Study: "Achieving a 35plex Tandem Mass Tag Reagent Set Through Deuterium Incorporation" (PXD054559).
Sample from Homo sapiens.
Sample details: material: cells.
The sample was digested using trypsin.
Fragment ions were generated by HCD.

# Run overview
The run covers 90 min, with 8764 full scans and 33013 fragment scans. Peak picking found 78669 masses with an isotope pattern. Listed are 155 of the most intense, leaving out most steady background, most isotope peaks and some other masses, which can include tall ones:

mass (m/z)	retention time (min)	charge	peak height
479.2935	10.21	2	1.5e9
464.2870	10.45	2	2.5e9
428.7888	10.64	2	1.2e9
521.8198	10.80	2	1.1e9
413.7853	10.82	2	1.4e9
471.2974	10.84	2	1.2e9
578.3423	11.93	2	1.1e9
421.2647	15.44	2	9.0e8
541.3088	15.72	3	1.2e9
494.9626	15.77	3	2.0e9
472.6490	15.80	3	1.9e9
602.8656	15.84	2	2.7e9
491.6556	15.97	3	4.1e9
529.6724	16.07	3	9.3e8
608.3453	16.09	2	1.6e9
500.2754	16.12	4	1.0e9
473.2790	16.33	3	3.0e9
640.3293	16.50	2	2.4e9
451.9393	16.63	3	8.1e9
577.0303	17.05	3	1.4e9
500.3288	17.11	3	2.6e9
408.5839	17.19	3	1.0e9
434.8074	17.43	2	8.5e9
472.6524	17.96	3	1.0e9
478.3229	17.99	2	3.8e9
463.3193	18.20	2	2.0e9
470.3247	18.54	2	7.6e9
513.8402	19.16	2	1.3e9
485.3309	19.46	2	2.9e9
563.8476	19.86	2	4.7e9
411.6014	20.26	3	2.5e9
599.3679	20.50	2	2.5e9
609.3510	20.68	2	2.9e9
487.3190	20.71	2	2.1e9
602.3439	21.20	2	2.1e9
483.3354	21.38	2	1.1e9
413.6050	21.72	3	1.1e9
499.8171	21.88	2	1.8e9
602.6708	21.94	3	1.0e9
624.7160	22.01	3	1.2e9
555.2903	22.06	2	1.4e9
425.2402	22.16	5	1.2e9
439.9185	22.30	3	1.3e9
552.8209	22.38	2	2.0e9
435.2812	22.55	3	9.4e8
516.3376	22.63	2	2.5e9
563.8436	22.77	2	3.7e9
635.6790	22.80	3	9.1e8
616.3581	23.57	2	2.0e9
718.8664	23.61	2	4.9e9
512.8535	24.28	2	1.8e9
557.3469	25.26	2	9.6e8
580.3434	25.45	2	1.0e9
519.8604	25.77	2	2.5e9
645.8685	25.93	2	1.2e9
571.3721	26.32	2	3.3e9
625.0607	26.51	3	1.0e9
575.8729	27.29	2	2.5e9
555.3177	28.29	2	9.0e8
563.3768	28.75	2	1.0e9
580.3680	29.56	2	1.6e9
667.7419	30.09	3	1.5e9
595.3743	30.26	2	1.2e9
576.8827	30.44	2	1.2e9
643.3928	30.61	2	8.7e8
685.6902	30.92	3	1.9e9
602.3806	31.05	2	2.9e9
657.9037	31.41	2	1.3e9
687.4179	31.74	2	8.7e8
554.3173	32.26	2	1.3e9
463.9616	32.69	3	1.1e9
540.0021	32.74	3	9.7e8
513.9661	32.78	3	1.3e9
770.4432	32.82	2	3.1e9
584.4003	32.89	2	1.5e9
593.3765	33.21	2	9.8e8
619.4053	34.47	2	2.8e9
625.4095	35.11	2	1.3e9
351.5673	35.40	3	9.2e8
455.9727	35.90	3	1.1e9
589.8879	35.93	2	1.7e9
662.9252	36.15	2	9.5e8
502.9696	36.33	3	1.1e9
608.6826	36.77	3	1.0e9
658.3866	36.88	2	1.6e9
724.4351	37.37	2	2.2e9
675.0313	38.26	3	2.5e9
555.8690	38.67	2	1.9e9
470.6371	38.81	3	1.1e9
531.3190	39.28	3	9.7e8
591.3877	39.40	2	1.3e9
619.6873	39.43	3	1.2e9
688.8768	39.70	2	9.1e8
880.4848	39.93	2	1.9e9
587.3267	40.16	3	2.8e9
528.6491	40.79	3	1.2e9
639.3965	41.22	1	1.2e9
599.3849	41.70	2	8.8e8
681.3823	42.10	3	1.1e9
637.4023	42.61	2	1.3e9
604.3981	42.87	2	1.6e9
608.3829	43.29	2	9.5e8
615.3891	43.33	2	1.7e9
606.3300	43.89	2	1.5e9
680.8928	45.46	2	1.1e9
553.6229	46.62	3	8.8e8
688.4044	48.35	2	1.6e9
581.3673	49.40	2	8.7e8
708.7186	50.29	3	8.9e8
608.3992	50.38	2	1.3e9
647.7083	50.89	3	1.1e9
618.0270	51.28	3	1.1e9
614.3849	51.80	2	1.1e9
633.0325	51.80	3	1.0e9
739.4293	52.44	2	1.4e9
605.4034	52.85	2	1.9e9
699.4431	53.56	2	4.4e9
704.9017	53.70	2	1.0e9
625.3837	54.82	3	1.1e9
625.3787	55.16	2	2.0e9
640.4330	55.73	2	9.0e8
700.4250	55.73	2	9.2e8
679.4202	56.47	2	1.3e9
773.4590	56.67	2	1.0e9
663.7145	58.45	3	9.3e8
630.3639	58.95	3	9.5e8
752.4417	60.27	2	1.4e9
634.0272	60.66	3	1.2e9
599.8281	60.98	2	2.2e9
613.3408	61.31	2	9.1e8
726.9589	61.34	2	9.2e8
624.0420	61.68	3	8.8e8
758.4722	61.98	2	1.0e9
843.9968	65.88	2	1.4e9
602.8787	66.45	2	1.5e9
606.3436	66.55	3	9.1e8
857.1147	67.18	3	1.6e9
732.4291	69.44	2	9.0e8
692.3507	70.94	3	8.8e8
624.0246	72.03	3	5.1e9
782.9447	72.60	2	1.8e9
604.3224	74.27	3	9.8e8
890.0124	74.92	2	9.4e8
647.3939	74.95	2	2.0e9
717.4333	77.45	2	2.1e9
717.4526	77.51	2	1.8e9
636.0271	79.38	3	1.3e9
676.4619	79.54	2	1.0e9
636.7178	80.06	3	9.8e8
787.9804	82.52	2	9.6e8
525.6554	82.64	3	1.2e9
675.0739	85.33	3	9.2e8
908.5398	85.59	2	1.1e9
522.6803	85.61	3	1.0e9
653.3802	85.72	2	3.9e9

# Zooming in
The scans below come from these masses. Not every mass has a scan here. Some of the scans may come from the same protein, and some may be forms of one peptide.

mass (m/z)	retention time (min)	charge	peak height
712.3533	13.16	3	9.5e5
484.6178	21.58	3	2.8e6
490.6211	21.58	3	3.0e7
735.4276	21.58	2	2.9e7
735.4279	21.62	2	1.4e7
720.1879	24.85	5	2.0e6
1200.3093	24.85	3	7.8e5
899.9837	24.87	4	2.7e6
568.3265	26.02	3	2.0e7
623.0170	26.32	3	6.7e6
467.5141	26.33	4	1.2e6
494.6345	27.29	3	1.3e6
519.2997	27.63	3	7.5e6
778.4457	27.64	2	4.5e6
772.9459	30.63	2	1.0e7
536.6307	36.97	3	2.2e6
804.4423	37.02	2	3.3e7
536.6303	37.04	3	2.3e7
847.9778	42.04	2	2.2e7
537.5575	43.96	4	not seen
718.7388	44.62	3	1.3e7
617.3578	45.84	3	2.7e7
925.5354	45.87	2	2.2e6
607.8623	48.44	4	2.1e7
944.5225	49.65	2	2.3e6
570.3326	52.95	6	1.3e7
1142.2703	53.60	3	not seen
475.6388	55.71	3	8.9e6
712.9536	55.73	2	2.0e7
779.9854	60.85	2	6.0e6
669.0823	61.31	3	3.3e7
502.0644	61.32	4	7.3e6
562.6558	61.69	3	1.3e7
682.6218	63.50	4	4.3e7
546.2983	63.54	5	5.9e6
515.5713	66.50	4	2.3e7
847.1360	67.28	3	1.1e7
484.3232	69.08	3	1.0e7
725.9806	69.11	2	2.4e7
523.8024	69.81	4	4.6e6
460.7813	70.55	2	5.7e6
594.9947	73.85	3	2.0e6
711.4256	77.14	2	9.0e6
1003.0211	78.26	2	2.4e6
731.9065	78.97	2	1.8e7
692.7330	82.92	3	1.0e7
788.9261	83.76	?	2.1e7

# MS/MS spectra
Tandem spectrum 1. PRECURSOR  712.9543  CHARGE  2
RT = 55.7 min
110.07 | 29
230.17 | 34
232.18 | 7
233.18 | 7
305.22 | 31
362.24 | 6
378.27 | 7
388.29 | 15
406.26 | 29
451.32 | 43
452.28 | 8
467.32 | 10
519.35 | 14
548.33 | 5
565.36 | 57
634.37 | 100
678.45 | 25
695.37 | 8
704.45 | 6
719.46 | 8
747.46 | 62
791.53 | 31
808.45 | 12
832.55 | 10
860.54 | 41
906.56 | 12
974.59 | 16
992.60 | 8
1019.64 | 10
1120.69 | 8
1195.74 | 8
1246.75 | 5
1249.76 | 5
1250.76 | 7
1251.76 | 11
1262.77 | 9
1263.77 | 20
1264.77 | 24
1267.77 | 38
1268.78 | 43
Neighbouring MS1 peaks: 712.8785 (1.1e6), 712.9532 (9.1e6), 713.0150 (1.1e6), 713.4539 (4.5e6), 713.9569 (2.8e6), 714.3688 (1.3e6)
Putative peptide: [TMTpro]-TLDLINK[TMTpro] - 99%
From: Protein CIP2A (CIP2A, Q8TCG1)
Annotation: 451.32 [y1], 565.36 [y2], 678.45 [y3], 791.53 [y4], 906.56 [y5], 1019.64 [y6], 406.26 [b1], 519.35 [b2], 634.37 [b3], 747.46 [b4], 860.54 [b5], 974.59 [b6], 548.33 [y2-NH3], 378.27 [a1], 719.46 [a4], 832.55 [a5], 704.45 [prec-NH3++], 305.22 [intact tag]

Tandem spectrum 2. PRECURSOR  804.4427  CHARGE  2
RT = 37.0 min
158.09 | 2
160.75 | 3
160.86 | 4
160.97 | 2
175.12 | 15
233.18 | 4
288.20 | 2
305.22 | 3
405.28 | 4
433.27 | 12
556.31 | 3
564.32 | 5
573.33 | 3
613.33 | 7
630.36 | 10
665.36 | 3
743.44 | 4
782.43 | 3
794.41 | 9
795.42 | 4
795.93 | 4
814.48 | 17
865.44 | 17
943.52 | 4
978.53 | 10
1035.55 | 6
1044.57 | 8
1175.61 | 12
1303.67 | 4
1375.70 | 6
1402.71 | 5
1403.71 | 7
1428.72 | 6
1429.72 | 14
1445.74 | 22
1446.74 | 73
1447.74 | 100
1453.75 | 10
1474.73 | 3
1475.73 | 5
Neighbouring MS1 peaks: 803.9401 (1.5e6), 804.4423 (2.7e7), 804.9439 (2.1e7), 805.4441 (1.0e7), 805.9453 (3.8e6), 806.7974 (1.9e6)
Putative peptide: [TMTpro]-QMTEAIGPSTIR - 99%
From: Major vault protein (MVP, Q14764)
Annotation: 175.12 [y1], 288.20 [y2], 573.33 [y5], 630.36 [y6], 743.44 [y7], 814.48 [y8], 943.52 [y9], 1044.57 [y10], 1175.61 [y11], 433.27 [b1], 564.32 [b2], 665.36 [b3], 794.41 [b4], 865.44 [b5], 978.53 [b6], 1035.55 [b7], 158.09 [y1-NH3], 556.31 [y5-NH3], 613.33 [y6-NH3], 405.28 [a1], 795.93 [prec-NH3++], 305.22 [intact tag]

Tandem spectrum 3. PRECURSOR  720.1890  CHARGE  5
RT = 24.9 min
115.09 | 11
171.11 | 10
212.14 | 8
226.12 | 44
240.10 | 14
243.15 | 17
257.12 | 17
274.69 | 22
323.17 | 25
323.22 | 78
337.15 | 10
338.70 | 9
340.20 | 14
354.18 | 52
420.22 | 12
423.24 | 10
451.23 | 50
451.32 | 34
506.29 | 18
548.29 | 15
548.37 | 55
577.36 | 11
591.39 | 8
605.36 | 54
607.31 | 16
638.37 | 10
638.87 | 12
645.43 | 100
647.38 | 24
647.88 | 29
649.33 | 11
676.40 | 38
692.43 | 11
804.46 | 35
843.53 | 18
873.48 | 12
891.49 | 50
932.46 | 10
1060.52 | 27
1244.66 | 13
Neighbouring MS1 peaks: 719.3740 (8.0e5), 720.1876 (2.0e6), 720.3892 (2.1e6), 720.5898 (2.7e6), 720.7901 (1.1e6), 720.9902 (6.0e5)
Putative peptide: [TMTpro]-GSGVAQSPQQPPPQQQQQQPPQQPTPPK[TMTpro] - 90%
From: Phosphofurin acidic cluster sorting protein 1 (PACS1, Q6VY07)
Annotation: 451.32 [y1], 548.37 [y2], 274.69 [y2++], 645.43 [y3], 323.22 [y3++], 843.53 [y5], 647.38 [y9++], 506.29 [b3], 605.36 [b4], 676.40 [b5], 804.46 [b6], 891.49 [b7], 1244.66 [b10], 638.37 [y9-H2O++], 638.87 [y9-NH3++], 873.48 [b7-H2O], 577.36 [a4], 171.11 [int VA], 226.12 [int PQ], 257.12 [int QQ], 323.17 [int QPP], 354.18 [int PQQ], 420.22 [int QPPP], 451.23 [int PQQP], 548.29 [int PQQPP], 647.88 [y9++ isotope]

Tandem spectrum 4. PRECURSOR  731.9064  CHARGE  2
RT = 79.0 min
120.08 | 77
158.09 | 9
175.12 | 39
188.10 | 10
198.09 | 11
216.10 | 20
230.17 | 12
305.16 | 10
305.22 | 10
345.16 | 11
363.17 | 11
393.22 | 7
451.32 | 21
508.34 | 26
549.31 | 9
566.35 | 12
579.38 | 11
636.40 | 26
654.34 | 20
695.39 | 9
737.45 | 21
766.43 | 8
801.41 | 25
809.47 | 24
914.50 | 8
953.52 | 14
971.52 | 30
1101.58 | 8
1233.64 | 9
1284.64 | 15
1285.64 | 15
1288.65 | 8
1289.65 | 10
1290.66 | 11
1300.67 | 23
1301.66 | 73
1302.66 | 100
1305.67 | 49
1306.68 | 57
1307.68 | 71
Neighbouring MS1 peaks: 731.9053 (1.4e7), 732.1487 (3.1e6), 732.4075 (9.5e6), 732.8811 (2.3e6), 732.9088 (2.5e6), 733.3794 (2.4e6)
Putative peptide: [TMTpro]-GYEFLGVAFR - 99%
From: F-box/SPRY domain-containing protein 1 (FBXO45, P0C2W1)
Annotation: 175.12 [y1], 393.22 [y3], 549.31 [y5], 809.47 [y7], 1101.58 [y9], 654.34 [b3], 801.41 [b4], 914.50 [b5], 971.52 [b6], 158.09 [y1-NH3], 305.16 [y2-NH3], 120.08 [Imm-F], 305.22 [intact tag]

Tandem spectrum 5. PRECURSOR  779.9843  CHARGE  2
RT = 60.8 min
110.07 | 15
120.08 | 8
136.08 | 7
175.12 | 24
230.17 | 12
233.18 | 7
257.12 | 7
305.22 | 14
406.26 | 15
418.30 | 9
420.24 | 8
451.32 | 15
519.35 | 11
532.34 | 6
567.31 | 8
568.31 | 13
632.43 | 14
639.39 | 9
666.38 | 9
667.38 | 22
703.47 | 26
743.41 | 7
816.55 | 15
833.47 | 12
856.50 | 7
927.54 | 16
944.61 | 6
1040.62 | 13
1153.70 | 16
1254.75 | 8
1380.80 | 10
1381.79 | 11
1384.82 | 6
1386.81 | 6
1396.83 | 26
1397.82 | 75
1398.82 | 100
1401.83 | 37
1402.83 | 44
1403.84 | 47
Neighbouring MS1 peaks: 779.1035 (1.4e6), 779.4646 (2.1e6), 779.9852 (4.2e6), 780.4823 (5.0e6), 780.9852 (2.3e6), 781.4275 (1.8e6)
Putative peptide: [TMTpro]-TLLAIQQQALR - 99%
From: Angiomotin-like protein 2 (AMOTL2, Q9Y2J4)
Annotation: 175.12 [y1], 743.41 [y6], 856.50 [y7], 927.54 [y8], 1040.62 [y9], 1153.70 [y10], 406.26 [b1], 519.35 [b2], 632.43 [b3], 703.47 [b4], 816.55 [b5], 944.61 [b6], 420.24 [y7-NH3++], 1254.75 [b9-NH3], 305.22 [intact tag]

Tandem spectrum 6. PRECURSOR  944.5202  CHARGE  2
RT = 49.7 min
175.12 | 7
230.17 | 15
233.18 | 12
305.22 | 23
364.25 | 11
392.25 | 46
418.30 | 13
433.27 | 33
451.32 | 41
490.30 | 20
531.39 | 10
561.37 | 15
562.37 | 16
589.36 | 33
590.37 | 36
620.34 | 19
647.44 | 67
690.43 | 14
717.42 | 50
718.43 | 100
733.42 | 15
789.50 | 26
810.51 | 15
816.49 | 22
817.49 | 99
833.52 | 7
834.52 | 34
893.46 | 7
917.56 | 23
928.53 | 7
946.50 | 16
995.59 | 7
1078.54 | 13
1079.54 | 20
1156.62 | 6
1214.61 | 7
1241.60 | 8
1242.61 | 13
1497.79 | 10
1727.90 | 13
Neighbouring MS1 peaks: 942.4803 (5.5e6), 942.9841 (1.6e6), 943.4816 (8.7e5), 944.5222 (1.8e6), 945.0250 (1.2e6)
Putative peptide: [TMTpro]-SPMLC[Carbamidomethyl]GQYPVK[TMTpro] - 99%
From: Nuclear factor of activated T-cells 5 (NFAT5, O94916)
Annotation: 451.32 [y1], 647.44 [y3], 810.51 [y4], 995.59 [y6], 392.25 [b1], 620.34 [b3], 733.42 [b4], 893.46 [b5], 1078.54 [b7], 1241.60 [b8], 364.25 [a1], 305.22 [intact tag]

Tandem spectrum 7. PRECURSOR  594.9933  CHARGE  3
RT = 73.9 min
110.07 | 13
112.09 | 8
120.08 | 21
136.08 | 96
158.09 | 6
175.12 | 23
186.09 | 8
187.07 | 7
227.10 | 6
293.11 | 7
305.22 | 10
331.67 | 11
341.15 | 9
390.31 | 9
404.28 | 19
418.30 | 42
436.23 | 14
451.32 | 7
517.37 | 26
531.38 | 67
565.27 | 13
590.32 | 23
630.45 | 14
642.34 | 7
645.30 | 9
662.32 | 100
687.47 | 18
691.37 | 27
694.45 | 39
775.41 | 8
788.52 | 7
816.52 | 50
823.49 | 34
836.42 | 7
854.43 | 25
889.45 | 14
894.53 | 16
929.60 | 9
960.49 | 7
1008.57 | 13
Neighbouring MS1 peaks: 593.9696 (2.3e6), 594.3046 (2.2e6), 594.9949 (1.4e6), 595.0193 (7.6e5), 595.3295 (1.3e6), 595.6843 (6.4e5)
Putative peptide: [TMTpro]-LLYEANLPENFR - 99%
From: Stromal membrane-associated protein 1 (SMAP1, Q8IYB5)
Annotation: 175.12 [y1], 436.23 [y3], 565.27 [y4], 662.32 [y5], 331.67 [y5++], 775.41 [y6], 889.45 [y7], 960.49 [y8], 418.30 [b1], 531.38 [b2], 694.45 [b3], 823.49 [b4], 894.53 [b5], 1008.57 [b6], 158.09 [y1-NH3], 645.30 [y5-NH3], 390.31 [a1], 186.09 [int AN], 227.10 [int PE], 293.11 [int YE], 341.15 [int PEN], 112.09 [Imm-R-NH3], 120.08 [Imm-F], 136.08 [Imm-Y], 305.22 [intact tag]

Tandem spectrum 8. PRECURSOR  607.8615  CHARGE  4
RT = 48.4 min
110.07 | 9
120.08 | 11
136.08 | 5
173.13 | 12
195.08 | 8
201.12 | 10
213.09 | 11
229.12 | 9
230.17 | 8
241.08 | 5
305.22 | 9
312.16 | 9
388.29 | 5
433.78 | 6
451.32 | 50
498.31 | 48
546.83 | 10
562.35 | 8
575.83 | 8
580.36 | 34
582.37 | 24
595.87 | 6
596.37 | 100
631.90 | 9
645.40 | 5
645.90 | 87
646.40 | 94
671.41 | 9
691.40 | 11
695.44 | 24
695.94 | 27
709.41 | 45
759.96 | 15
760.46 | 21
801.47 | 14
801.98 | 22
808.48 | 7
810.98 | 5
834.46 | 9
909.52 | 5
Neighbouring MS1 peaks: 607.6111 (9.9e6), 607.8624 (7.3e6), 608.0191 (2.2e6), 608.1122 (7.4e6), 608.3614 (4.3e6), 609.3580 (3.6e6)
Putative peptide: [TMTpro]-EK[TMTpro]EPVVVETVEEK[TMTpro] picked at isotope +1 - 99%
From: Large ribosomal subunit protein mL50 (MRPL50, Q8N5N7)
Annotation: 451.32 [y1], 580.36 [y2], 709.41 [y3], 808.48 [y4], 909.52 [y5], 433.78 [b2++], 498.31 [b3++], 546.83 [b4++], 596.37 [b5++], 645.90 [b6++], 695.44 [b7++], 759.96 [b8++], 562.35 [y2-H2O], 691.40 [y3-H2O], 801.47 [b9-H2O++], 173.13 [int TV-CO], 201.12 [int TV], 229.12 [int VE], 305.22 [intact tag], 646.40 [b6++ isotope], 695.94 [b7++ isotope], 760.46 [b8++ isotope], 801.98 [b9-H2O++ isotope]

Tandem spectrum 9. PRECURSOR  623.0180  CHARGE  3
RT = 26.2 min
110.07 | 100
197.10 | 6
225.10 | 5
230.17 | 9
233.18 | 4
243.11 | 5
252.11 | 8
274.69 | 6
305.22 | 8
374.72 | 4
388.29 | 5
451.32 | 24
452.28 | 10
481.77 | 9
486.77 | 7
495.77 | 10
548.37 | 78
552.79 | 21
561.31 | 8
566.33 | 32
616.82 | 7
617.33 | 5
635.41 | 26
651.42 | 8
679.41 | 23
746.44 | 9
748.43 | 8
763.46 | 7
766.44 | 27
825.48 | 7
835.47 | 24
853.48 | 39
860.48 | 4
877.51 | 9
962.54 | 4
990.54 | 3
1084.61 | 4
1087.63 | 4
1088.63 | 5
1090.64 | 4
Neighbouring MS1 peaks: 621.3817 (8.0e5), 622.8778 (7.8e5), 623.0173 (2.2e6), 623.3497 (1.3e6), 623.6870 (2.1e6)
Putative peptide: [TMTpro]-FNISSHNQSPK[TMTpro] - 99%
From: Anaphase-promoting complex subunit 1 (ANAPC1, Q9H1A4)
Annotation: 451.32 [y1], 548.37 [y2], 274.69 [y2++], 635.41 [y3], 763.46 [y4], 877.51 [y5], 452.28 [b1], 566.33 [b2], 679.41 [b3], 766.44 [b4], 853.48 [b5], 990.54 [b6], 495.77 [b6++], 552.79 [b7++], 616.82 [b8++], 746.44 [y4-NH3], 860.48 [y5-NH3], 748.43 [b4-H2O], 835.47 [b5-H2O], 486.77 [b6-H2O++], 651.42 [a3], 825.48 [a5], 962.54 [a6], 197.10 [int SH-CO], 225.10 [int SH], 243.11 [int NQ], 252.11 [int HN], 110.07 [Imm-H], 305.22 [intact tag]

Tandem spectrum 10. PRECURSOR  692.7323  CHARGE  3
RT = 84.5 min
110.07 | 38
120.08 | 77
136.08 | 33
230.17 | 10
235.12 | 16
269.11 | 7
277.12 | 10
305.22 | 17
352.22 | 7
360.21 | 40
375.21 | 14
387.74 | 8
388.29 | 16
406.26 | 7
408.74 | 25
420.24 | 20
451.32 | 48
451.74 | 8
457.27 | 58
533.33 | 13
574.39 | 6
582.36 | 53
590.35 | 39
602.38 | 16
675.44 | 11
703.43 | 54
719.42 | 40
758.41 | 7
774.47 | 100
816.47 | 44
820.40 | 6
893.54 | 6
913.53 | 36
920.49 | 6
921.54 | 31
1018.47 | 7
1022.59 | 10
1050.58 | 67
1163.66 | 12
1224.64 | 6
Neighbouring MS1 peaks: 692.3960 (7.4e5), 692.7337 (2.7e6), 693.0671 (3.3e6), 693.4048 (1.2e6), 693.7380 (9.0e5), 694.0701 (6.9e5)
Putative peptide: [TMTpro]-DLGLAFEIPPHMK[TMTpro] - 99%
From: ATP-dependent RNA helicase DDX1 (DDX1, Q92499)
Annotation: 451.32 [y1], 582.36 [y2], 719.42 [y3], 360.21 [y3++], 816.47 [y4], 408.74 [y4++], 913.53 [y5], 457.27 [y5++], 420.24 [b1], 533.33 [b2], 590.35 [b3], 703.43 [b4], 774.47 [b5], 921.54 [b6], 1050.58 [b7], 1163.66 [b8], 675.44 [a4], 893.54 [a6], 1022.59 [a7], 235.12 [int PH], 269.11 [int HM], 277.12 [int FE], 110.07 [Imm-H], 120.08 [Imm-F], 305.22 [intact tag]

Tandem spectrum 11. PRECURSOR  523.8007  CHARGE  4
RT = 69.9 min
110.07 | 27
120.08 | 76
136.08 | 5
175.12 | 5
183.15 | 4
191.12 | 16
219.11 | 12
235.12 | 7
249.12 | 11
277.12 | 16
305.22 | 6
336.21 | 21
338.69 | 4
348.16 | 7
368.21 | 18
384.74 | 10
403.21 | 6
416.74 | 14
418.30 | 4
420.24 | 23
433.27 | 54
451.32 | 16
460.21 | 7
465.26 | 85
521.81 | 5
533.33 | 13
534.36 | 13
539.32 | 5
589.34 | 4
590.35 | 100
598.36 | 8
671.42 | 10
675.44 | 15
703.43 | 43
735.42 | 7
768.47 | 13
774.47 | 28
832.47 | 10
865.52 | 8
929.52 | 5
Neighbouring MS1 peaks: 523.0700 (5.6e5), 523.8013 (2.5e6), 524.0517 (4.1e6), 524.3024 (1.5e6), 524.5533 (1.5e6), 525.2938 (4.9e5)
Against scan 10, this peptide measures about 16.00 Da heavier. Recurring here: scan 10's b1, b2, b3, b4, b5 and y1. Shifted by that mass, divided by the ion's charge: scan 10's y2 to 598.36, y3 to 735.42, y3++ to 368.21, y4 to 832.47, y4++ to 416.74.
Putative peptide: [TMTpro]-DLGLAFEIPPHM[Oxidation]K[TMTpro] - 99%
From: ATP-dependent RNA helicase DDX1 (DDX1, Q92499)
Annotation: 451.32 [y1], 598.36 [y2], 735.42 [y3], 368.21 [y3++], 832.47 [y4], 416.74 [y4++], 929.52 [y5], 465.26 [y5++], 521.81 [y6++], 420.24 [b1], 533.33 [b2], 590.35 [b3], 703.43 [b4], 774.47 [b5], 534.36 [y2-CH4SO], 671.42 [y3-CH4SO], 336.21 [y3-CH4SO++], 768.47 [y4-CH4SO], 384.74 [y4-CH4SO++], 865.52 [y5-CH4SO], 433.27 [y5-CH4SO++], 675.44 [a4], 191.12 [int AF-CO], 219.11 [int AF], 235.12 [int PH], 249.12 [int FE-CO], 277.12 [int FE], 348.16 [int AFE], 110.07 [Imm-H], 120.08 [Imm-F], 305.22 [intact tag]

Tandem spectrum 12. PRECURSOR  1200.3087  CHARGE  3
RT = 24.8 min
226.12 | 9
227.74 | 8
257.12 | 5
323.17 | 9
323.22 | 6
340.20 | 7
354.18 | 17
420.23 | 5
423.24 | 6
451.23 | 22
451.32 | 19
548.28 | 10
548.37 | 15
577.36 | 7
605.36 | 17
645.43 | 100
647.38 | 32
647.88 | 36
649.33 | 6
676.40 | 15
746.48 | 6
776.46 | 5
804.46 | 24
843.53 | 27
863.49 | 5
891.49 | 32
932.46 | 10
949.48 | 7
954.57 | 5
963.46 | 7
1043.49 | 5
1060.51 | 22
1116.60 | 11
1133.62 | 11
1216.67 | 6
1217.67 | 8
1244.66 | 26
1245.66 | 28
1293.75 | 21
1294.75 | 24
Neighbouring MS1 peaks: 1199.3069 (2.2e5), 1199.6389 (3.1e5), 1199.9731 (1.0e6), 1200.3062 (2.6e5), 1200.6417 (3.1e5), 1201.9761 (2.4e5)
Putative peptide: [TMTpro]-GSGVAQSPQQPPPQQQQQQPPQQPTPPK[TMTpro] picked at isotope +2 - 65%; else anything else - 35%
From: Phosphofurin acidic cluster sorting protein 1 (PACS1, Q6VY07), if the peptide is right
Annotation: 451.32 [y1], 548.37 [y2], 645.43 [y3], 323.22 [y3++], 746.48 [y4], 843.53 [y5], 1293.75 [y9], 647.38 [y9++], 605.36 [b4], 676.40 [b5], 804.46 [b6], 891.49 [b7], 1116.60 [b9], 1244.66 [b10], 954.57 [y6-NH3], 577.36 [a4], 776.46 [a6], 863.49 [a7], 1216.67 [a10], 226.12 [int PQ], 257.12 [int QQ], 323.17 [int QPP], 354.18 [int PQQ], 420.23 [int QPPP], 451.23 [int PQQP], 548.28 [int PQQPP], 649.33 [int PPQQPT], 647.88 [y9++ isotope], 1217.67 [a10 isotope], 1245.66 [b10 isotope], 1294.75 [y9 isotope]

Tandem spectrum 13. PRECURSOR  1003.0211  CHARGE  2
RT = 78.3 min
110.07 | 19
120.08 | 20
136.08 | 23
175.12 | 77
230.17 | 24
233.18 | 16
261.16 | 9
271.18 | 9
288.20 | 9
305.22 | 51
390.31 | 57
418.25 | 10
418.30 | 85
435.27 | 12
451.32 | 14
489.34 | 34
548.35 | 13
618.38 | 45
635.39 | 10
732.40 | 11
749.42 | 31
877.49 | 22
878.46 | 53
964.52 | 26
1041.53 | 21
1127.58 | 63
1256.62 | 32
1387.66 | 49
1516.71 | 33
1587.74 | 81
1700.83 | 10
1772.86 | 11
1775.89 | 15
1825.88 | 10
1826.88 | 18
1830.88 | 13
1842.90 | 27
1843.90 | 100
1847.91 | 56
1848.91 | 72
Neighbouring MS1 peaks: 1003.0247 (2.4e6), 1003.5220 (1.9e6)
Putative peptide: [TMTpro]-IAEMEYSGANSIFLR - 99%
From: Bystin (BYSL, Q13895)
Annotation: 175.12 [y1], 288.20 [y2], 435.27 [y3], 548.35 [y4], 635.39 [y5], 877.49 [y8], 964.52 [y9], 1127.58 [y10], 1387.66 [y12], 1516.71 [y13], 1587.74 [y14], 418.30 [b1], 489.34 [b2], 618.38 [b3], 749.42 [b4], 878.46 [b5], 1041.53 [b6], 1256.62 [b9], 271.18 [y2-NH3], 418.25 [y3-NH3], 732.40 [y6-NH3], 1700.83 [b13-NH3], 390.31 [a1], 261.16 [int IF], 120.08 [Imm-F], 136.08 [Imm-Y], 305.22 [intact tag]

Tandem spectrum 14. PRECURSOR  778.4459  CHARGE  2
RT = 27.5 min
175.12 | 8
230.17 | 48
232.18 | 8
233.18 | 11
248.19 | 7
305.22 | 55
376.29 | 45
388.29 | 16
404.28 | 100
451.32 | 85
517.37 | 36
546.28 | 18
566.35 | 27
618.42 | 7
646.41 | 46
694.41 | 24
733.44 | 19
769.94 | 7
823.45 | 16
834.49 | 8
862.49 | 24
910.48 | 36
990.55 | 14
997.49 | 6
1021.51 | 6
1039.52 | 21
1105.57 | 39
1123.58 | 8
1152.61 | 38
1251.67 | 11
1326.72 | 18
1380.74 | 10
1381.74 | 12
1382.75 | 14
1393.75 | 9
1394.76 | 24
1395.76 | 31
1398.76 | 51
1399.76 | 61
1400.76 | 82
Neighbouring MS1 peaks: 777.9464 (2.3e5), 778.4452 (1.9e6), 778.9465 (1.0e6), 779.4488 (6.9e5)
Putative peptide: [TMTpro]-VLESEQDK[TMTpro] - 99%
From: Eukaryotic translation initiation factor 4 gamma 3 (EIF4G3, O43432)
Annotation: 451.32 [y1], 566.35 [y2], 694.41 [y3], 823.45 [y4], 910.48 [y5], 1039.52 [y6], 1152.61 [y7], 404.28 [b1], 517.37 [b2], 646.41 [b3], 733.44 [b4], 862.49 [b5], 990.55 [b6], 1105.57 [b7], 1021.51 [y6-H2O], 376.29 [a1], 618.42 [a3], 834.49 [a5], 305.22 [intact tag]

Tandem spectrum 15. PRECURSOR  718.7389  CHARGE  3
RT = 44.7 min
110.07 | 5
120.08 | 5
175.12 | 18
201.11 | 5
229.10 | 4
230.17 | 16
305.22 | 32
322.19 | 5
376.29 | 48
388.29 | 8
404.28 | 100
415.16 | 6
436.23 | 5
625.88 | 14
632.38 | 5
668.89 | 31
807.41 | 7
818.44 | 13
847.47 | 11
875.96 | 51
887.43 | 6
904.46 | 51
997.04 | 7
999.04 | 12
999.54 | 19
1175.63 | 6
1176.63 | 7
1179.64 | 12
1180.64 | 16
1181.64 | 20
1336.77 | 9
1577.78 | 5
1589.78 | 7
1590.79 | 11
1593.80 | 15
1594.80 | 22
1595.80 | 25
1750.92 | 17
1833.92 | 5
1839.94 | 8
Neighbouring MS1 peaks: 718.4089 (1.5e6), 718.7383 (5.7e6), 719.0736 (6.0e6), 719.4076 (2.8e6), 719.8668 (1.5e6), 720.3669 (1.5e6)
Putative peptide: [TMTpro]-VPMADK[TMTpro]PGNTVNFR - 99%
From: Eukaryotic translation initiation factor 4 gamma 3 (EIF4G3, O43432)
Annotation: 175.12 [y1], 322.19 [y2], 436.23 [y3], 807.41 [y7], 904.46 [y8], 1336.77 [y9], 668.89 [y9++], 1750.92 [y13], 875.96 [y13++], 404.28 [b1], 632.38 [b3], 818.44 [b5], 625.88 [b6++], 887.43 [y8-NH3], 376.29 [a1], 201.11 [int PM-CO], 229.10 [int PM], 415.16 [int PMAD], 847.47 [int PMADK[TMTpro]], 120.08 [Imm-F], 305.22 [intact tag]

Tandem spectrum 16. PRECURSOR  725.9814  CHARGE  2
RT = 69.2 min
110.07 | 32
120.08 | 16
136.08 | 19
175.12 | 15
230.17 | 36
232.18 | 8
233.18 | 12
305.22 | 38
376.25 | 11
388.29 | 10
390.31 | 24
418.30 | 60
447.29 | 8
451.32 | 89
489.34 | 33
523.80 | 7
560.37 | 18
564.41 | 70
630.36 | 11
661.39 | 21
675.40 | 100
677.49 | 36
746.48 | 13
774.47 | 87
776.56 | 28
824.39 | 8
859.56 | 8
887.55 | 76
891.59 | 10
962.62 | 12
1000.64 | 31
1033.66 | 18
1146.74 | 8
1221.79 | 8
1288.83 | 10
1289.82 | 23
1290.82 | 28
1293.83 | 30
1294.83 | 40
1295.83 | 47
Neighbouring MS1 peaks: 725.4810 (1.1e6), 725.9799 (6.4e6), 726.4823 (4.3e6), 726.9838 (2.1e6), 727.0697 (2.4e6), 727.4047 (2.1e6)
Putative peptide: [TMTpro]-LAADVILK[TMTpro] - 99%
From: Protein CIP2A (CIP2A, Q8TCG1)
Annotation: 451.32 [y1], 564.41 [y2], 677.49 [y3], 776.56 [y4], 891.59 [y5], 962.62 [y6], 1033.66 [y7], 418.30 [b1], 489.34 [b2], 560.37 [b3], 675.40 [b4], 774.47 [b5], 887.55 [b6], 1000.64 [b7], 390.31 [a1], 746.48 [a5], 859.56 [a6], 305.22 [intact tag]

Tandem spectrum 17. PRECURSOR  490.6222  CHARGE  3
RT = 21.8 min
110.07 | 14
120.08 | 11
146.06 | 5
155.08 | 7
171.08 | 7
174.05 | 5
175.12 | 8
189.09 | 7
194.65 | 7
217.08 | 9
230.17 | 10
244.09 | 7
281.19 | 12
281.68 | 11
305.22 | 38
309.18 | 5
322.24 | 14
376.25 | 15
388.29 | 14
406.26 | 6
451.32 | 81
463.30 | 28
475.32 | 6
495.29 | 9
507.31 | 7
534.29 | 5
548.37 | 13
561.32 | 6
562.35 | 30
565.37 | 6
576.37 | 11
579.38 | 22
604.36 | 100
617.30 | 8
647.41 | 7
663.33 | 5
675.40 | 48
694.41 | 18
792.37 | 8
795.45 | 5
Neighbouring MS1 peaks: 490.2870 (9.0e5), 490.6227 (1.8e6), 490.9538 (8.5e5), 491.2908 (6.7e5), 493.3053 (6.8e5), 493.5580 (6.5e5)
Putative peptide: [TMTpro]-ADLATDQK[TMTpro] - 99%
From: Bystin (BYSL, Q13895)
Annotation: 451.32 [y1], 579.38 [y2], 694.41 [y3], 795.45 [y4], 376.25 [b1], 604.36 [b3], 675.40 [b4], 562.35 [y2-NH3], 281.68 [y2-NH3++], 576.37 [a3], 647.41 [a4], 189.09 [int TD-CO], 217.08 [int TD], 244.09 [int DQ], 305.22 [intact tag]

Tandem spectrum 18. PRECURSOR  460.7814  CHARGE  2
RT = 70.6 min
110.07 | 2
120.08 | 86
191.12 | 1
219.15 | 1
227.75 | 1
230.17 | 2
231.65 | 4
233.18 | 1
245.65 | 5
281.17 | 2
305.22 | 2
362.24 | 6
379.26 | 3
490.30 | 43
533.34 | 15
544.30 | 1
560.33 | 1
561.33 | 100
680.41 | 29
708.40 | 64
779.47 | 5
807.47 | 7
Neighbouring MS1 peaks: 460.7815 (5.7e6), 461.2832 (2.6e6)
Putative peptide: unassigned

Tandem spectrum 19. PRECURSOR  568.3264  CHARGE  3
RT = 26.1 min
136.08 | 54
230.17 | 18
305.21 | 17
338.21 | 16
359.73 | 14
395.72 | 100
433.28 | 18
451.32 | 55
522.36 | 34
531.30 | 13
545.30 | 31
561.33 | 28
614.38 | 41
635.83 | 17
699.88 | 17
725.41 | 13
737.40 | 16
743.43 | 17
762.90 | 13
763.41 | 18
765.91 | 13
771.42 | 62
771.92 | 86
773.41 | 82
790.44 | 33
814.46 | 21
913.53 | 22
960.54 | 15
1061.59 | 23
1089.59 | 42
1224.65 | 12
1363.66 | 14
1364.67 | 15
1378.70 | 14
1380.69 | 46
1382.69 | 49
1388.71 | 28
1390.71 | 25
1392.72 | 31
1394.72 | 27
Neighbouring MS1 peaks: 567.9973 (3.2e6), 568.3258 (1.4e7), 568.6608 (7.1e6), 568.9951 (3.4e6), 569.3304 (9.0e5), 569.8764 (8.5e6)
Putative peptide: [TMTpro]-VRDDVAEYK[TMTpro] - 99%
From: Bystin (BYSL, Q13895)
Annotation: 451.32 [y1], 614.38 [y2], 743.43 [y3], 814.46 [y4], 913.53 [y5], 338.21 [b3++], 790.44 [b4], 395.72 [b4++], 960.54 [b6], 1089.59 [b7], 545.30 [b7++], 773.41 [b4-NH3], 1061.59 [a7], 136.08 [Imm-Y], 305.21 [intact tag]

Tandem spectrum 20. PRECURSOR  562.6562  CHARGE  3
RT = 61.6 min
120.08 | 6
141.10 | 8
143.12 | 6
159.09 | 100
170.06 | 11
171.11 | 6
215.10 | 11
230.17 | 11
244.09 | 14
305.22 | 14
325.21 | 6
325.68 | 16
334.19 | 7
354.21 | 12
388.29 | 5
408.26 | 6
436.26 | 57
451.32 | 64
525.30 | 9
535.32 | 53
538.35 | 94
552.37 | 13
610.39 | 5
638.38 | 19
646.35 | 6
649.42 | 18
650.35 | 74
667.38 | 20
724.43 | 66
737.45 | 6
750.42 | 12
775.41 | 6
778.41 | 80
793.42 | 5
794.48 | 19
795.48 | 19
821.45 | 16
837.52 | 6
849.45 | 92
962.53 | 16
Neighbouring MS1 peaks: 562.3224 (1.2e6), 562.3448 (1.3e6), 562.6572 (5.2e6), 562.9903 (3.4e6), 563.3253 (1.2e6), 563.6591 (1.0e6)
Putative peptide: [TMTpro]-MVDQAIWSK[TMTpro] - 99%
From: Actin-related protein 8 (ACTR8, Q9H981)
Annotation: 451.32 [y1], 538.35 [y2], 724.43 [y3], 837.52 [y4], 436.26 [b1], 535.32 [b2], 650.35 [b3], 778.41 [b4], 849.45 [b5], 962.53 [b6], 354.21 [y3-NH3++], 408.26 [a1], 750.42 [a4], 821.45 [a5], 215.10 [int VD], 244.09 [int DQ], 159.09 [Imm-W], 305.22 [intact tag]

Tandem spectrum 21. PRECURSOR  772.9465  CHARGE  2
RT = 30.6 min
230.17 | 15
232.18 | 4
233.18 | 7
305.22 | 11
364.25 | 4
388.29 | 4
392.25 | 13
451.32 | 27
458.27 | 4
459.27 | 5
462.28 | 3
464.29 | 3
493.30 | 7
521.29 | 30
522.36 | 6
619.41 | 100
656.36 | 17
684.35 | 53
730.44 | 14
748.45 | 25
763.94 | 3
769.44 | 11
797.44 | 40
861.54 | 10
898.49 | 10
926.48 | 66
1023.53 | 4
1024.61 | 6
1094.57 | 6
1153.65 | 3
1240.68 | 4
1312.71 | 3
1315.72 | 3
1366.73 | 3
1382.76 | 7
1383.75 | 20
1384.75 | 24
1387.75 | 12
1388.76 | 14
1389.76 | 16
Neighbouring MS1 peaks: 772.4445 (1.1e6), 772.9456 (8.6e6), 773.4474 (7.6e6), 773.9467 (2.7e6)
Putative peptide: [TMTpro]-SEYIEPAK[TMTpro] - 99%
From: Protein virilizer homolog (VIRMA, Q69YN4)
Annotation: 451.32 [y1], 522.36 [y2], 619.41 [y3], 748.45 [y4], 861.54 [y5], 1024.61 [y6], 1153.65 [y7], 392.25 [b1], 521.29 [b2], 684.35 [b3], 797.44 [b4], 926.48 [b5], 1023.53 [b6], 1094.57 [b7], 730.44 [y4-H2O], 364.25 [a1], 493.30 [a2], 656.36 [a3], 769.44 [a4], 898.49 [a5], 763.94 [prec-H2O++], 305.22 [intact tag]

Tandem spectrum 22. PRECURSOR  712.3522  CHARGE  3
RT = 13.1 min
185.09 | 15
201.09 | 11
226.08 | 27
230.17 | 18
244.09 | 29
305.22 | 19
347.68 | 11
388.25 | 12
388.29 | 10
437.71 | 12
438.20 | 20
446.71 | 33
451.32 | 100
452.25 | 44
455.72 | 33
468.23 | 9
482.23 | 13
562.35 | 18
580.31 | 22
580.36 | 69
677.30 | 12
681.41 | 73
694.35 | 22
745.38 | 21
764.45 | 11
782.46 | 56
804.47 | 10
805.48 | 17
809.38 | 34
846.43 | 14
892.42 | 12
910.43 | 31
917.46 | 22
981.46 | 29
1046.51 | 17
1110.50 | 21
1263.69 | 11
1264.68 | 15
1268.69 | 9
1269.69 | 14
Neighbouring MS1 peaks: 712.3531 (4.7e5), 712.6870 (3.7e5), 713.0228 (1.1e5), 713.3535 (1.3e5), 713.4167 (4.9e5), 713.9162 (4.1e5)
Putative peptide: [TMTpro]-M[Oxidation]QNDTAENETTEK[TMTpro] - 99%
From: Caldesmon (CALD1, Q05682)
Annotation: 451.32 [y1], 580.36 [y2], 681.41 [y3], 782.46 [y4], 452.25 [b1], 580.31 [b2], 694.35 [b3], 809.38 [b4], 910.43 [b5], 981.46 [b6], 1110.50 [b7], 562.35 [y2-H2O], 764.45 [y4-H2O], 745.38 [b4-CH4SO], 846.43 [b5-CH4SO], 892.42 [b5-H2O], 917.46 [b6-CH4SO], 1046.51 [b7-CH4SO], 201.09 [int AE], 226.08 [int EN-H2O], 244.09 [int EN], 305.22 [intact tag]

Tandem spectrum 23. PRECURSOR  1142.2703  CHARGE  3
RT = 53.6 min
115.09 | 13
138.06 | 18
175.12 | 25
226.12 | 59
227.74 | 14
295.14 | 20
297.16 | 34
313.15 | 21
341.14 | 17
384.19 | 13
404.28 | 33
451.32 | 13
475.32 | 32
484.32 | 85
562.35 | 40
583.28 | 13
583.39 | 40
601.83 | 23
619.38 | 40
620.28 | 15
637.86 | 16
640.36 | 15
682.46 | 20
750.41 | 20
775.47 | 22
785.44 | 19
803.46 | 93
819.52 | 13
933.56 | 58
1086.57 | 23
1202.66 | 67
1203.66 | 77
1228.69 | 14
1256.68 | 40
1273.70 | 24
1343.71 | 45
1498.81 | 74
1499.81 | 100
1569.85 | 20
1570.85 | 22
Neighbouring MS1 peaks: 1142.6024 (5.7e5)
Putative peptide: [TMTpro]-VASGPSPGEGISPQSAQAPQAPGDNHVVPVLR picked at isotope +1 - 85%; else anything else - 15%
From: Major vault protein (MVP, Q14764)
Annotation: 175.12 [y1], 484.32 [y4], 583.39 [y5], 682.46 [y6], 819.52 [y7], 933.56 [y8], 1202.66 [y11], 601.83 [y11++], 1273.70 [y12], 1498.81 [y14], 1569.85 [y15], 404.28 [b1], 475.32 [b2], 562.35 [b3], 619.38 [b4], 803.46 [b6], 1086.57 [b9], 1256.68 [b11], 1343.71 [b12], 785.44 [b6-H2O], 775.47 [a6], 1228.69 [a11], 226.12 [int PQ], 295.14 [int SPQ-H2O], 297.16 [int QAP], 313.15 [int SPQ], 341.14 [int PGEG], 384.19 [int PQSA], 583.28 [int PQSAQA], 620.28 [int PGDNHV], 1203.66 [y11 isotope], 1499.81 [y14 isotope], 1570.85 [y15 isotope]

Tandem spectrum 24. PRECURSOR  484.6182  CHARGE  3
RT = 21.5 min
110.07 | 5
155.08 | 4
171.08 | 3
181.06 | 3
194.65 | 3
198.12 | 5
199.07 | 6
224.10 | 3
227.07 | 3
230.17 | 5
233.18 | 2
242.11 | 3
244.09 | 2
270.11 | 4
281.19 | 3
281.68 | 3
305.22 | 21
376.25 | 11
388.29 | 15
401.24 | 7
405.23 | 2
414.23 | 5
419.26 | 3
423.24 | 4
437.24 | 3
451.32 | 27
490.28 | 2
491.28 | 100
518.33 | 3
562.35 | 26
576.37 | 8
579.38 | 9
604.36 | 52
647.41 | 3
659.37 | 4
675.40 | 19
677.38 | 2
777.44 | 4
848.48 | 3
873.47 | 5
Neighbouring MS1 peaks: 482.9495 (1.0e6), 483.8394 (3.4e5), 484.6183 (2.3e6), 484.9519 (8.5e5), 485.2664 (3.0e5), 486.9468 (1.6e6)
Relative to scan 17, this peptide measures about 18.01 Da lighter. Shared peaks include that scan's b1, b3, b4, y1 and y2. Moved by the same mass: scan 17's y4 to 777.44.
Putative peptide: [TMTpro]-ADLAT[Dehydrated]DQK[TMTpro] - 60%; else [TMTpro]-ADLATD[Dehydrated]QK[TMTpro] - 30%
Same sequence; the site is what is uncertain.
From: Bystin (BYSL, Q13895)
Annotation, assuming the first: 451.32 [y1], 579.38 [y2], 777.44 [y4], 848.48 [y5], 376.25 [b1], 491.28 [b2], 604.36 [b3], 675.40 [b4], 873.47 [b6], 562.35 [y2-NH3], 281.68 [y2-NH3++], 677.38 [y3-NH3], 576.37 [a3], 647.41 [a4], 155.08 [int AT[Dehydrated]], 171.08 [int T[Dehydrated]D-CO], 181.06 [int T[Dehydrated]D-H2O], 199.07 [int T[Dehydrated]D], 244.09 [int DQ], 270.11 [int AT[Dehydrated]D], 305.22 [intact tag]

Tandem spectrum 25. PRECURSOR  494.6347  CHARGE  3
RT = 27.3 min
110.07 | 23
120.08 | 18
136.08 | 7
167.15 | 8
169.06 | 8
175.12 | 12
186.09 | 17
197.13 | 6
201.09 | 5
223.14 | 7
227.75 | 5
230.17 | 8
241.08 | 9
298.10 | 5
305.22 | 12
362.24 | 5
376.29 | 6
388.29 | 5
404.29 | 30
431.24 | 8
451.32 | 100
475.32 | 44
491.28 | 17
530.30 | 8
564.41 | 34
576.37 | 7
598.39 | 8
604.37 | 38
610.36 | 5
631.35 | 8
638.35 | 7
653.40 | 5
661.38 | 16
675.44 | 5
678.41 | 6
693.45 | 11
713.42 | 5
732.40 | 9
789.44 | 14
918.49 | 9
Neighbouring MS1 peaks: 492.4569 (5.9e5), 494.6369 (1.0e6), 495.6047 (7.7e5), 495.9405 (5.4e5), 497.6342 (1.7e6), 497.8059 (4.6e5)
Putative peptide: [TMTpro]-VAEGQELK[TMTpro] - 98%
From: Delta(14)-sterol reductase TM7SF2 (TM7SF2, O76062)
Annotation: 451.32 [y1], 564.41 [y2], 693.45 [y3], 404.29 [b1], 475.32 [b2], 604.37 [b3], 661.38 [b4], 789.44 [b5], 918.49 [b6], 675.44 [y3-H2O], 376.29 [a1], 576.37 [a3], 186.09 [int GQ], 201.09 [int AE], 305.22 [intact tag]

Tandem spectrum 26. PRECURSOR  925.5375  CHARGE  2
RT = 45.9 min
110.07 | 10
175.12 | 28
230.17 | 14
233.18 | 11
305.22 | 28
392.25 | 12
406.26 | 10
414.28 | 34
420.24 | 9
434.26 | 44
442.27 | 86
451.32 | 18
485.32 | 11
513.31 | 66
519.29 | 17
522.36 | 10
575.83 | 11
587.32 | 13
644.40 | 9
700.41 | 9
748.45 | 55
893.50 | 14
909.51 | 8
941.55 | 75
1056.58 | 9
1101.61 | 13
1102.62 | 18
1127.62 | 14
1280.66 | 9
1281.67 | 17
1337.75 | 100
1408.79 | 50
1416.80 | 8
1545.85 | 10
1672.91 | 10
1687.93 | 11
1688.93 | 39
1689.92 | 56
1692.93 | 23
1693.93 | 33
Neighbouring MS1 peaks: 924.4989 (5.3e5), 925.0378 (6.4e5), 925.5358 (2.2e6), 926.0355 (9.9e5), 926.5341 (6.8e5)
Putative peptide: [TMTpro]-HAPLADQILAGNAVR - 99%
From: Bystin (BYSL, Q13895)
Annotation: 175.12 [y1], 587.32 [y6], 700.41 [y7], 941.55 [y9], 1056.58 [y10], 1127.62 [y11], 1337.75 [y13], 1408.79 [y14], 442.27 [b1], 513.31 [b2], 909.51 [b6], 519.29 [b7++], 575.83 [b8++], 414.28 [a1], 485.32 [a2], 110.07 [Imm-H], 305.22 [intact tag]

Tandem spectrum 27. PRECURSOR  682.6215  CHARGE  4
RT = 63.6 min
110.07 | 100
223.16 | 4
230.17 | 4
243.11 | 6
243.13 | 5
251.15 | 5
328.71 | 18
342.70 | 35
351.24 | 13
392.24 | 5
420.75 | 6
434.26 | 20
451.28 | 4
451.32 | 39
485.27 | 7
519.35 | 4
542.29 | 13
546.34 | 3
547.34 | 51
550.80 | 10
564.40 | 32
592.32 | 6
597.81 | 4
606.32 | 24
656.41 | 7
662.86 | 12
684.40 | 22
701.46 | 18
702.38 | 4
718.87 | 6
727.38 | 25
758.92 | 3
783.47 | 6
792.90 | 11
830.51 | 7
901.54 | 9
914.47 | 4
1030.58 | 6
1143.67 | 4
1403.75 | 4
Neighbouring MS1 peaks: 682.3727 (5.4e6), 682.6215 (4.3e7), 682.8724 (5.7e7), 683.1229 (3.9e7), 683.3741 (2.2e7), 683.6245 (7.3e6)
Putative peptide: [TMTpro]-ELHVGENQIEMLEAEHLK[TMTpro] - 99%
From: Leucine-rich repeat-containing protein 40 (LRRC40, Q9H9A6)
Annotation: 451.32 [y1], 564.40 [y2], 701.46 [y3], 351.24 [y3++], 830.51 [y4], 901.54 [y5], 451.28 [y5++], 1030.58 [y6], 1143.67 [y7], 1403.75 [y9], 702.38 [y9++], 758.92 [y10++], 434.26 [b1], 547.34 [b2], 684.40 [b3], 342.70 [b3++], 783.47 [b4], 392.24 [b4++], 420.75 [b5++], 485.27 [b6++], 542.29 [b7++], 606.32 [b8++], 662.86 [b9++], 727.38 [b10++], 792.90 [b11++], 597.81 [b8-NH3++], 718.87 [b10-NH3++], 519.35 [a2], 656.41 [a3], 223.16 [int LH-CO], 243.11 [int NQ], 243.13 [int IE], 251.15 [int LH], 110.07 [Imm-H]

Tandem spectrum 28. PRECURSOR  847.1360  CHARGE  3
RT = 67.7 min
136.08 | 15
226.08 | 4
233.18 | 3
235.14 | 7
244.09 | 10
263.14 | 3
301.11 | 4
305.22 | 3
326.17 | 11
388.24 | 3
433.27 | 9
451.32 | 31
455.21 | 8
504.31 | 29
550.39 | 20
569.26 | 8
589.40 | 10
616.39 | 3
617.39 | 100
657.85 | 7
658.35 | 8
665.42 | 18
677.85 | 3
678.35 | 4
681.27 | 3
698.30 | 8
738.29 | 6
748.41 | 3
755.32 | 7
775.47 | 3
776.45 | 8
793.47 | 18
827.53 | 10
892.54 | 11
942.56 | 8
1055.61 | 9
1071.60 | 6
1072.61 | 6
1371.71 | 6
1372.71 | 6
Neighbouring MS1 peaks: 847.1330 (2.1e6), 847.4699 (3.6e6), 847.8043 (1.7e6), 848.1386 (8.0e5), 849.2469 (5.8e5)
Putative peptide: [TMTpro]-QAIPLDENEGIYVQDVK[TMTpro] - 99%
From: Major vault protein (MVP, Q14764)
Annotation: 451.32 [y1], 550.39 [y2], 665.42 [y3], 793.47 [y4], 892.54 [y5], 1055.61 [y6], 433.27 [b1], 504.31 [b2], 617.39 [b3], 827.53 [b5], 942.56 [b6], 1071.60 [b7], 1371.71 [b10], 775.47 [y4-H2O], 776.45 [y4-NH3], 388.24 [y4-H2O++], 589.40 [a3], 226.08 [int EN-H2O], 235.14 [int YV-CO], 244.09 [int EN], 263.14 [int YV], 301.11 [int NEG], 326.17 [int PLD], 455.21 [int PLDE], 569.26 [int PLDEN], 698.30 [int PLDENE], 136.08 [Imm-Y], 305.22 [intact tag], 1072.61 [b7 isotope], 1372.71 [b10 isotope]

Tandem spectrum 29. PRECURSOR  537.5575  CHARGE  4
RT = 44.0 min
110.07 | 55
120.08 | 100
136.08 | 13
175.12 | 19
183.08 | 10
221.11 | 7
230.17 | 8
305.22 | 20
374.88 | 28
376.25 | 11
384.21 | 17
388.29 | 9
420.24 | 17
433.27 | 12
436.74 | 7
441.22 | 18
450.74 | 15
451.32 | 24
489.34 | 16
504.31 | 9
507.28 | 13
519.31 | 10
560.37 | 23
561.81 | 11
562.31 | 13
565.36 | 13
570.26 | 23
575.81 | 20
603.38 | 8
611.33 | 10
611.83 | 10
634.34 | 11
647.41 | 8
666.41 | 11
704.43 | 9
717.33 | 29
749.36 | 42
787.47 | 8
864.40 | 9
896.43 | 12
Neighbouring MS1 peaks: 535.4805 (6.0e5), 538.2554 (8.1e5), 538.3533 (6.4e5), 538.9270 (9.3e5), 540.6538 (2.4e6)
Putative peptide: [TMTpro]-QAVHC[Carbamidomethyl]IHAIFTNK[TMTpro] - 99%
From: Sister chromatid cohesion protein PDS5 homolog A (PDS5A, Q29RF7)
Annotation: 451.32 [y1], 565.36 [y2], 666.41 [y3], 433.27 [b1], 504.31 [b2], 603.38 [b3], 450.74 [b5++], 507.28 [b6++], 575.81 [b7++], 384.21 [b7+++], 611.33 [b8++], 110.07 [Imm-H], 120.08 [Imm-F], 305.22 [intact tag], 611.83 [b8++ isotope]
Likely also present: [TMTpro]-DVDDFFEHER/3 at m/z 538.26, with 175.12 [y1], 441.22 [y3], 519.31 [b2], 570.26 [y4], 634.34 [b3], 717.33 [y5], 749.36 [b4], 864.40 [y6], 896.43 [b5]

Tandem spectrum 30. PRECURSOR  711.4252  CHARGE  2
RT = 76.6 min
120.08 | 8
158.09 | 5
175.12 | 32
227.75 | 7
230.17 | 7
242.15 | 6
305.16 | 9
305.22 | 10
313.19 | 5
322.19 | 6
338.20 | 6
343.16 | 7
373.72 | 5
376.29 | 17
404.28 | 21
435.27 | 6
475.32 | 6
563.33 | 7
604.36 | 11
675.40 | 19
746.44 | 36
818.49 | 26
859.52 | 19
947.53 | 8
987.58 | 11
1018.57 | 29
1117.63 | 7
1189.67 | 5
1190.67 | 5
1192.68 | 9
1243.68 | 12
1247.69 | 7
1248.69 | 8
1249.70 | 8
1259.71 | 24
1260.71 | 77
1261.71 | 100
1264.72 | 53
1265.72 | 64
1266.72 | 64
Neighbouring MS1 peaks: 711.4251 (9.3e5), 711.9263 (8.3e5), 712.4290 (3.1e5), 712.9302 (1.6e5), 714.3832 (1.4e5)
Putative peptide: [TMTpro]-VAEAAIQIFR - 99%
From: Sister chromatid cohesion protein PDS5 homolog A (PDS5A, Q29RF7)
Annotation: 175.12 [y1], 322.19 [y2], 435.27 [y3], 563.33 [y4], 818.49 [y7], 947.53 [y8], 1018.57 [y9], 404.28 [b1], 475.32 [b2], 604.36 [b3], 675.40 [b4], 746.44 [b5], 859.52 [b6], 987.58 [b7], 158.09 [y1-NH3], 305.16 [y2-NH3], 376.29 [a1], 313.19 [int AIQ], 343.16 [int AEAA], 120.08 [Imm-F], 305.22 [intact tag]

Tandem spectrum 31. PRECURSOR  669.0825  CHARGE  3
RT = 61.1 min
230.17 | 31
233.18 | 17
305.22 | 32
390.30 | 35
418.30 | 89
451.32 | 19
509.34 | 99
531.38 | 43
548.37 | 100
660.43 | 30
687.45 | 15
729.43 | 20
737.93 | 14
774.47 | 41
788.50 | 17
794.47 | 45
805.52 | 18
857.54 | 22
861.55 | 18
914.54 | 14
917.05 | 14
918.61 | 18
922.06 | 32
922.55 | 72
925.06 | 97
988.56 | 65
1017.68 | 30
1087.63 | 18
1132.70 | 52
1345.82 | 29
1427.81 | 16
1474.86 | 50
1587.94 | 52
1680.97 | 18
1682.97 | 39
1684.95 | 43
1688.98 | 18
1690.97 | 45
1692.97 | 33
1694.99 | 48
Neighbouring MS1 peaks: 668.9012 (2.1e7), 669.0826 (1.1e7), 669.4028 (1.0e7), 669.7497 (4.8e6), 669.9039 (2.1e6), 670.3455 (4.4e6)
Putative peptide: [TMTpro]-IIENVDVITRPK[TMTpro] - 99%
From: Actin-related protein 8 (ACTR8, Q9H981)
Annotation: 451.32 [y1], 548.37 [y2], 805.52 [y4], 918.61 [y5], 1017.68 [y6], 509.34 [y6++], 1132.70 [y7], 1345.82 [y9], 1474.86 [y10], 737.93 [y10++], 1587.94 [y11], 794.47 [y11++], 418.30 [b1], 531.38 [b2], 660.43 [b3], 774.47 [b4], 988.56 [b6], 1087.63 [b7], 729.43 [b10++], 687.45 [y3-NH3], 788.50 [y4-NH3], 390.30 [a1], 305.22 [intact tag]

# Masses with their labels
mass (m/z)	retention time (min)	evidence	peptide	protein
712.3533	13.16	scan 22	[TMTpro]-M[Oxidation]QNDTAENETTEK[TMTpro]	CALD1
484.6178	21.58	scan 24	[TMTpro]-ADLAT[Dehydrated]DQK[TMTpro] (site uncertain)	BYSL
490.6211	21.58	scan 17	[TMTpro]-ADLATDQK[TMTpro]	BYSL
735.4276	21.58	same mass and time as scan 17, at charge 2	[TMTpro]-ADLATDQK[TMTpro]	BYSL
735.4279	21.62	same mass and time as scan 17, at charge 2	[TMTpro]-ADLATDQK[TMTpro]	BYSL
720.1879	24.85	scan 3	[TMTpro]-GSGVAQSPQQPPPQQQQQQPPQQPTPPK[TMTpro]	PACS1
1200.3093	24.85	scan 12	[TMTpro]-GSGVAQSPQQPPPQQQQQQPPQQPTPPK[TMTpro] picked at isotope +2 (uncertain)	PACS1, if the peptide is right
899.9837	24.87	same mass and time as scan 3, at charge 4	[TMTpro]-GSGVAQSPQQPPPQQQQQQPPQQPTPPK[TMTpro]	PACS1
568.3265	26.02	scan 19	[TMTpro]-VRDDVAEYK[TMTpro]	BYSL
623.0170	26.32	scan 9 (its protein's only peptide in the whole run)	[TMTpro]-FNISSHNQSPK[TMTpro]	ANAPC1 (rests on one peptide)
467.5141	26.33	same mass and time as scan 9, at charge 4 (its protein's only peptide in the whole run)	[TMTpro]-FNISSHNQSPK[TMTpro]	ANAPC1 (rests on one peptide)
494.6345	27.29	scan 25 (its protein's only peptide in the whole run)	[TMTpro]-VAEGQELK[TMTpro]	TM7SF2 (rests on one peptide)
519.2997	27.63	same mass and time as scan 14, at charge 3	[TMTpro]-VLESEQDK[TMTpro]	EIF4G3
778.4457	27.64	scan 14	[TMTpro]-VLESEQDK[TMTpro]	EIF4G3
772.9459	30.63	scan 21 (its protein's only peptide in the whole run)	[TMTpro]-SEYIEPAK[TMTpro]	VIRMA (rests on one peptide)
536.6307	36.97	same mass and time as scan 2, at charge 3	[TMTpro]-QMTEAIGPSTIR	MVP
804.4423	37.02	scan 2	[TMTpro]-QMTEAIGPSTIR	MVP
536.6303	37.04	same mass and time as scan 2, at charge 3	[TMTpro]-QMTEAIGPSTIR	MVP
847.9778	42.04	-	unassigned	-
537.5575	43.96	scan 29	[TMTpro]-QAVHC[Carbamidomethyl]IHAIFTNK[TMTpro]	PDS5A
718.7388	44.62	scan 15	[TMTpro]-VPMADK[TMTpro]PGNTVNFR	EIF4G3
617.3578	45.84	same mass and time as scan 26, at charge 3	[TMTpro]-HAPLADQILAGNAVR	BYSL
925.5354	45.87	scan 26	[TMTpro]-HAPLADQILAGNAVR	BYSL
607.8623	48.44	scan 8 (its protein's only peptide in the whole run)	[TMTpro]-EK[TMTpro]EPVVVETVEEK[TMTpro] picked at isotope +1	MRPL50 (rests on one peptide)
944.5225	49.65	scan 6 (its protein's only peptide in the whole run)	[TMTpro]-SPMLC[Carbamidomethyl]GQYPVK[TMTpro]	NFAT5 (rests on one peptide)
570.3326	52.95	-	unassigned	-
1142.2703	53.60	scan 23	[TMTpro]-VASGPSPGEGISPQSAQAPQAPGDNHVVPVLR picked at isotope +1	MVP
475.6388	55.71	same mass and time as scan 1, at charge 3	[TMTpro]-TLDLINK[TMTpro]	CIP2A
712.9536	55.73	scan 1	[TMTpro]-TLDLINK[TMTpro]	CIP2A
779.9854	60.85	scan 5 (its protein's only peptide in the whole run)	[TMTpro]-TLLAIQQQALR	AMOTL2 (rests on one peptide)
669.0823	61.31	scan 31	[TMTpro]-IIENVDVITRPK[TMTpro]	ACTR8
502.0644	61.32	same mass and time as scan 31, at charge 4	[TMTpro]-IIENVDVITRPK[TMTpro]	ACTR8
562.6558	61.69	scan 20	[TMTpro]-MVDQAIWSK[TMTpro]	ACTR8
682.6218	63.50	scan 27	[TMTpro]-ELHVGENQIEMLEAEHLK[TMTpro]	LRRC40
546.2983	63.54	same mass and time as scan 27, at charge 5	[TMTpro]-ELHVGENQIEMLEAEHLK[TMTpro]	LRRC40
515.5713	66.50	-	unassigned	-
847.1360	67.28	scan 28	[TMTpro]-QAIPLDENEGIYVQDVK[TMTpro]	MVP
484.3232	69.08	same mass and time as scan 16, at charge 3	[TMTpro]-LAADVILK[TMTpro]	CIP2A
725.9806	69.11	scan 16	[TMTpro]-LAADVILK[TMTpro]	CIP2A
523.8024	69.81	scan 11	[TMTpro]-DLGLAFEIPPHM[Oxidation]K[TMTpro]	DDX1
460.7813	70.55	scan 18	unassigned	-
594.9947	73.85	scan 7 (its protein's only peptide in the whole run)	[TMTpro]-LLYEANLPENFR	SMAP1 (rests on one peptide)
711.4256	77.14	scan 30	[TMTpro]-VAEAAIQIFR	PDS5A
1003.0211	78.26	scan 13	[TMTpro]-IAEMEYSGANSIFLR	BYSL
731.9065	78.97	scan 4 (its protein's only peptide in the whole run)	[TMTpro]-GYEFLGVAFR	FBXO45 (rests on one peptide)
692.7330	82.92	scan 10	[TMTpro]-DLGLAFEIPPHMK[TMTpro]	DDX1
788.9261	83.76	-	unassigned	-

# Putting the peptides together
- Scans 1 and 16: 2 peptides of Protein CIP2A (CIP2A, Q8TCG1). These scans cover residues 474-488 of its 905 residues.
- Scans 2, 23 and 28: 3 peptides of Major vault protein (MVP, Q14764). These scans cover residues 378-394, 797-808 and 862-893 of its 893 residues.
- Scans 13, 17, 19, 24 and 26: 4 peptides of Bystin (BYSL, Q13895). These scans cover residues 16-30, 258-266, 329-343 and 391-398 of its 437 residues.
- Scans 14 and 15: 2 peptides of Eukaryotic translation initiation factor 4 gamma 3 (EIF4G3, O43432). These scans cover residues 540-547 and 821-834 of its 1585 residues.
- Scans 20 and 31: 2 peptides of Actin-related protein 8 (ACTR8, Q9H981). These scans cover residues 112-120 and 566-577 of its 624 residues.
- Scans 29 and 30: 2 peptides of Sister chromatid cohesion protein PDS5 homolog A (PDS5A, Q29RF7). These scans cover residues 694-703 and 738-750 of its 1337 residues.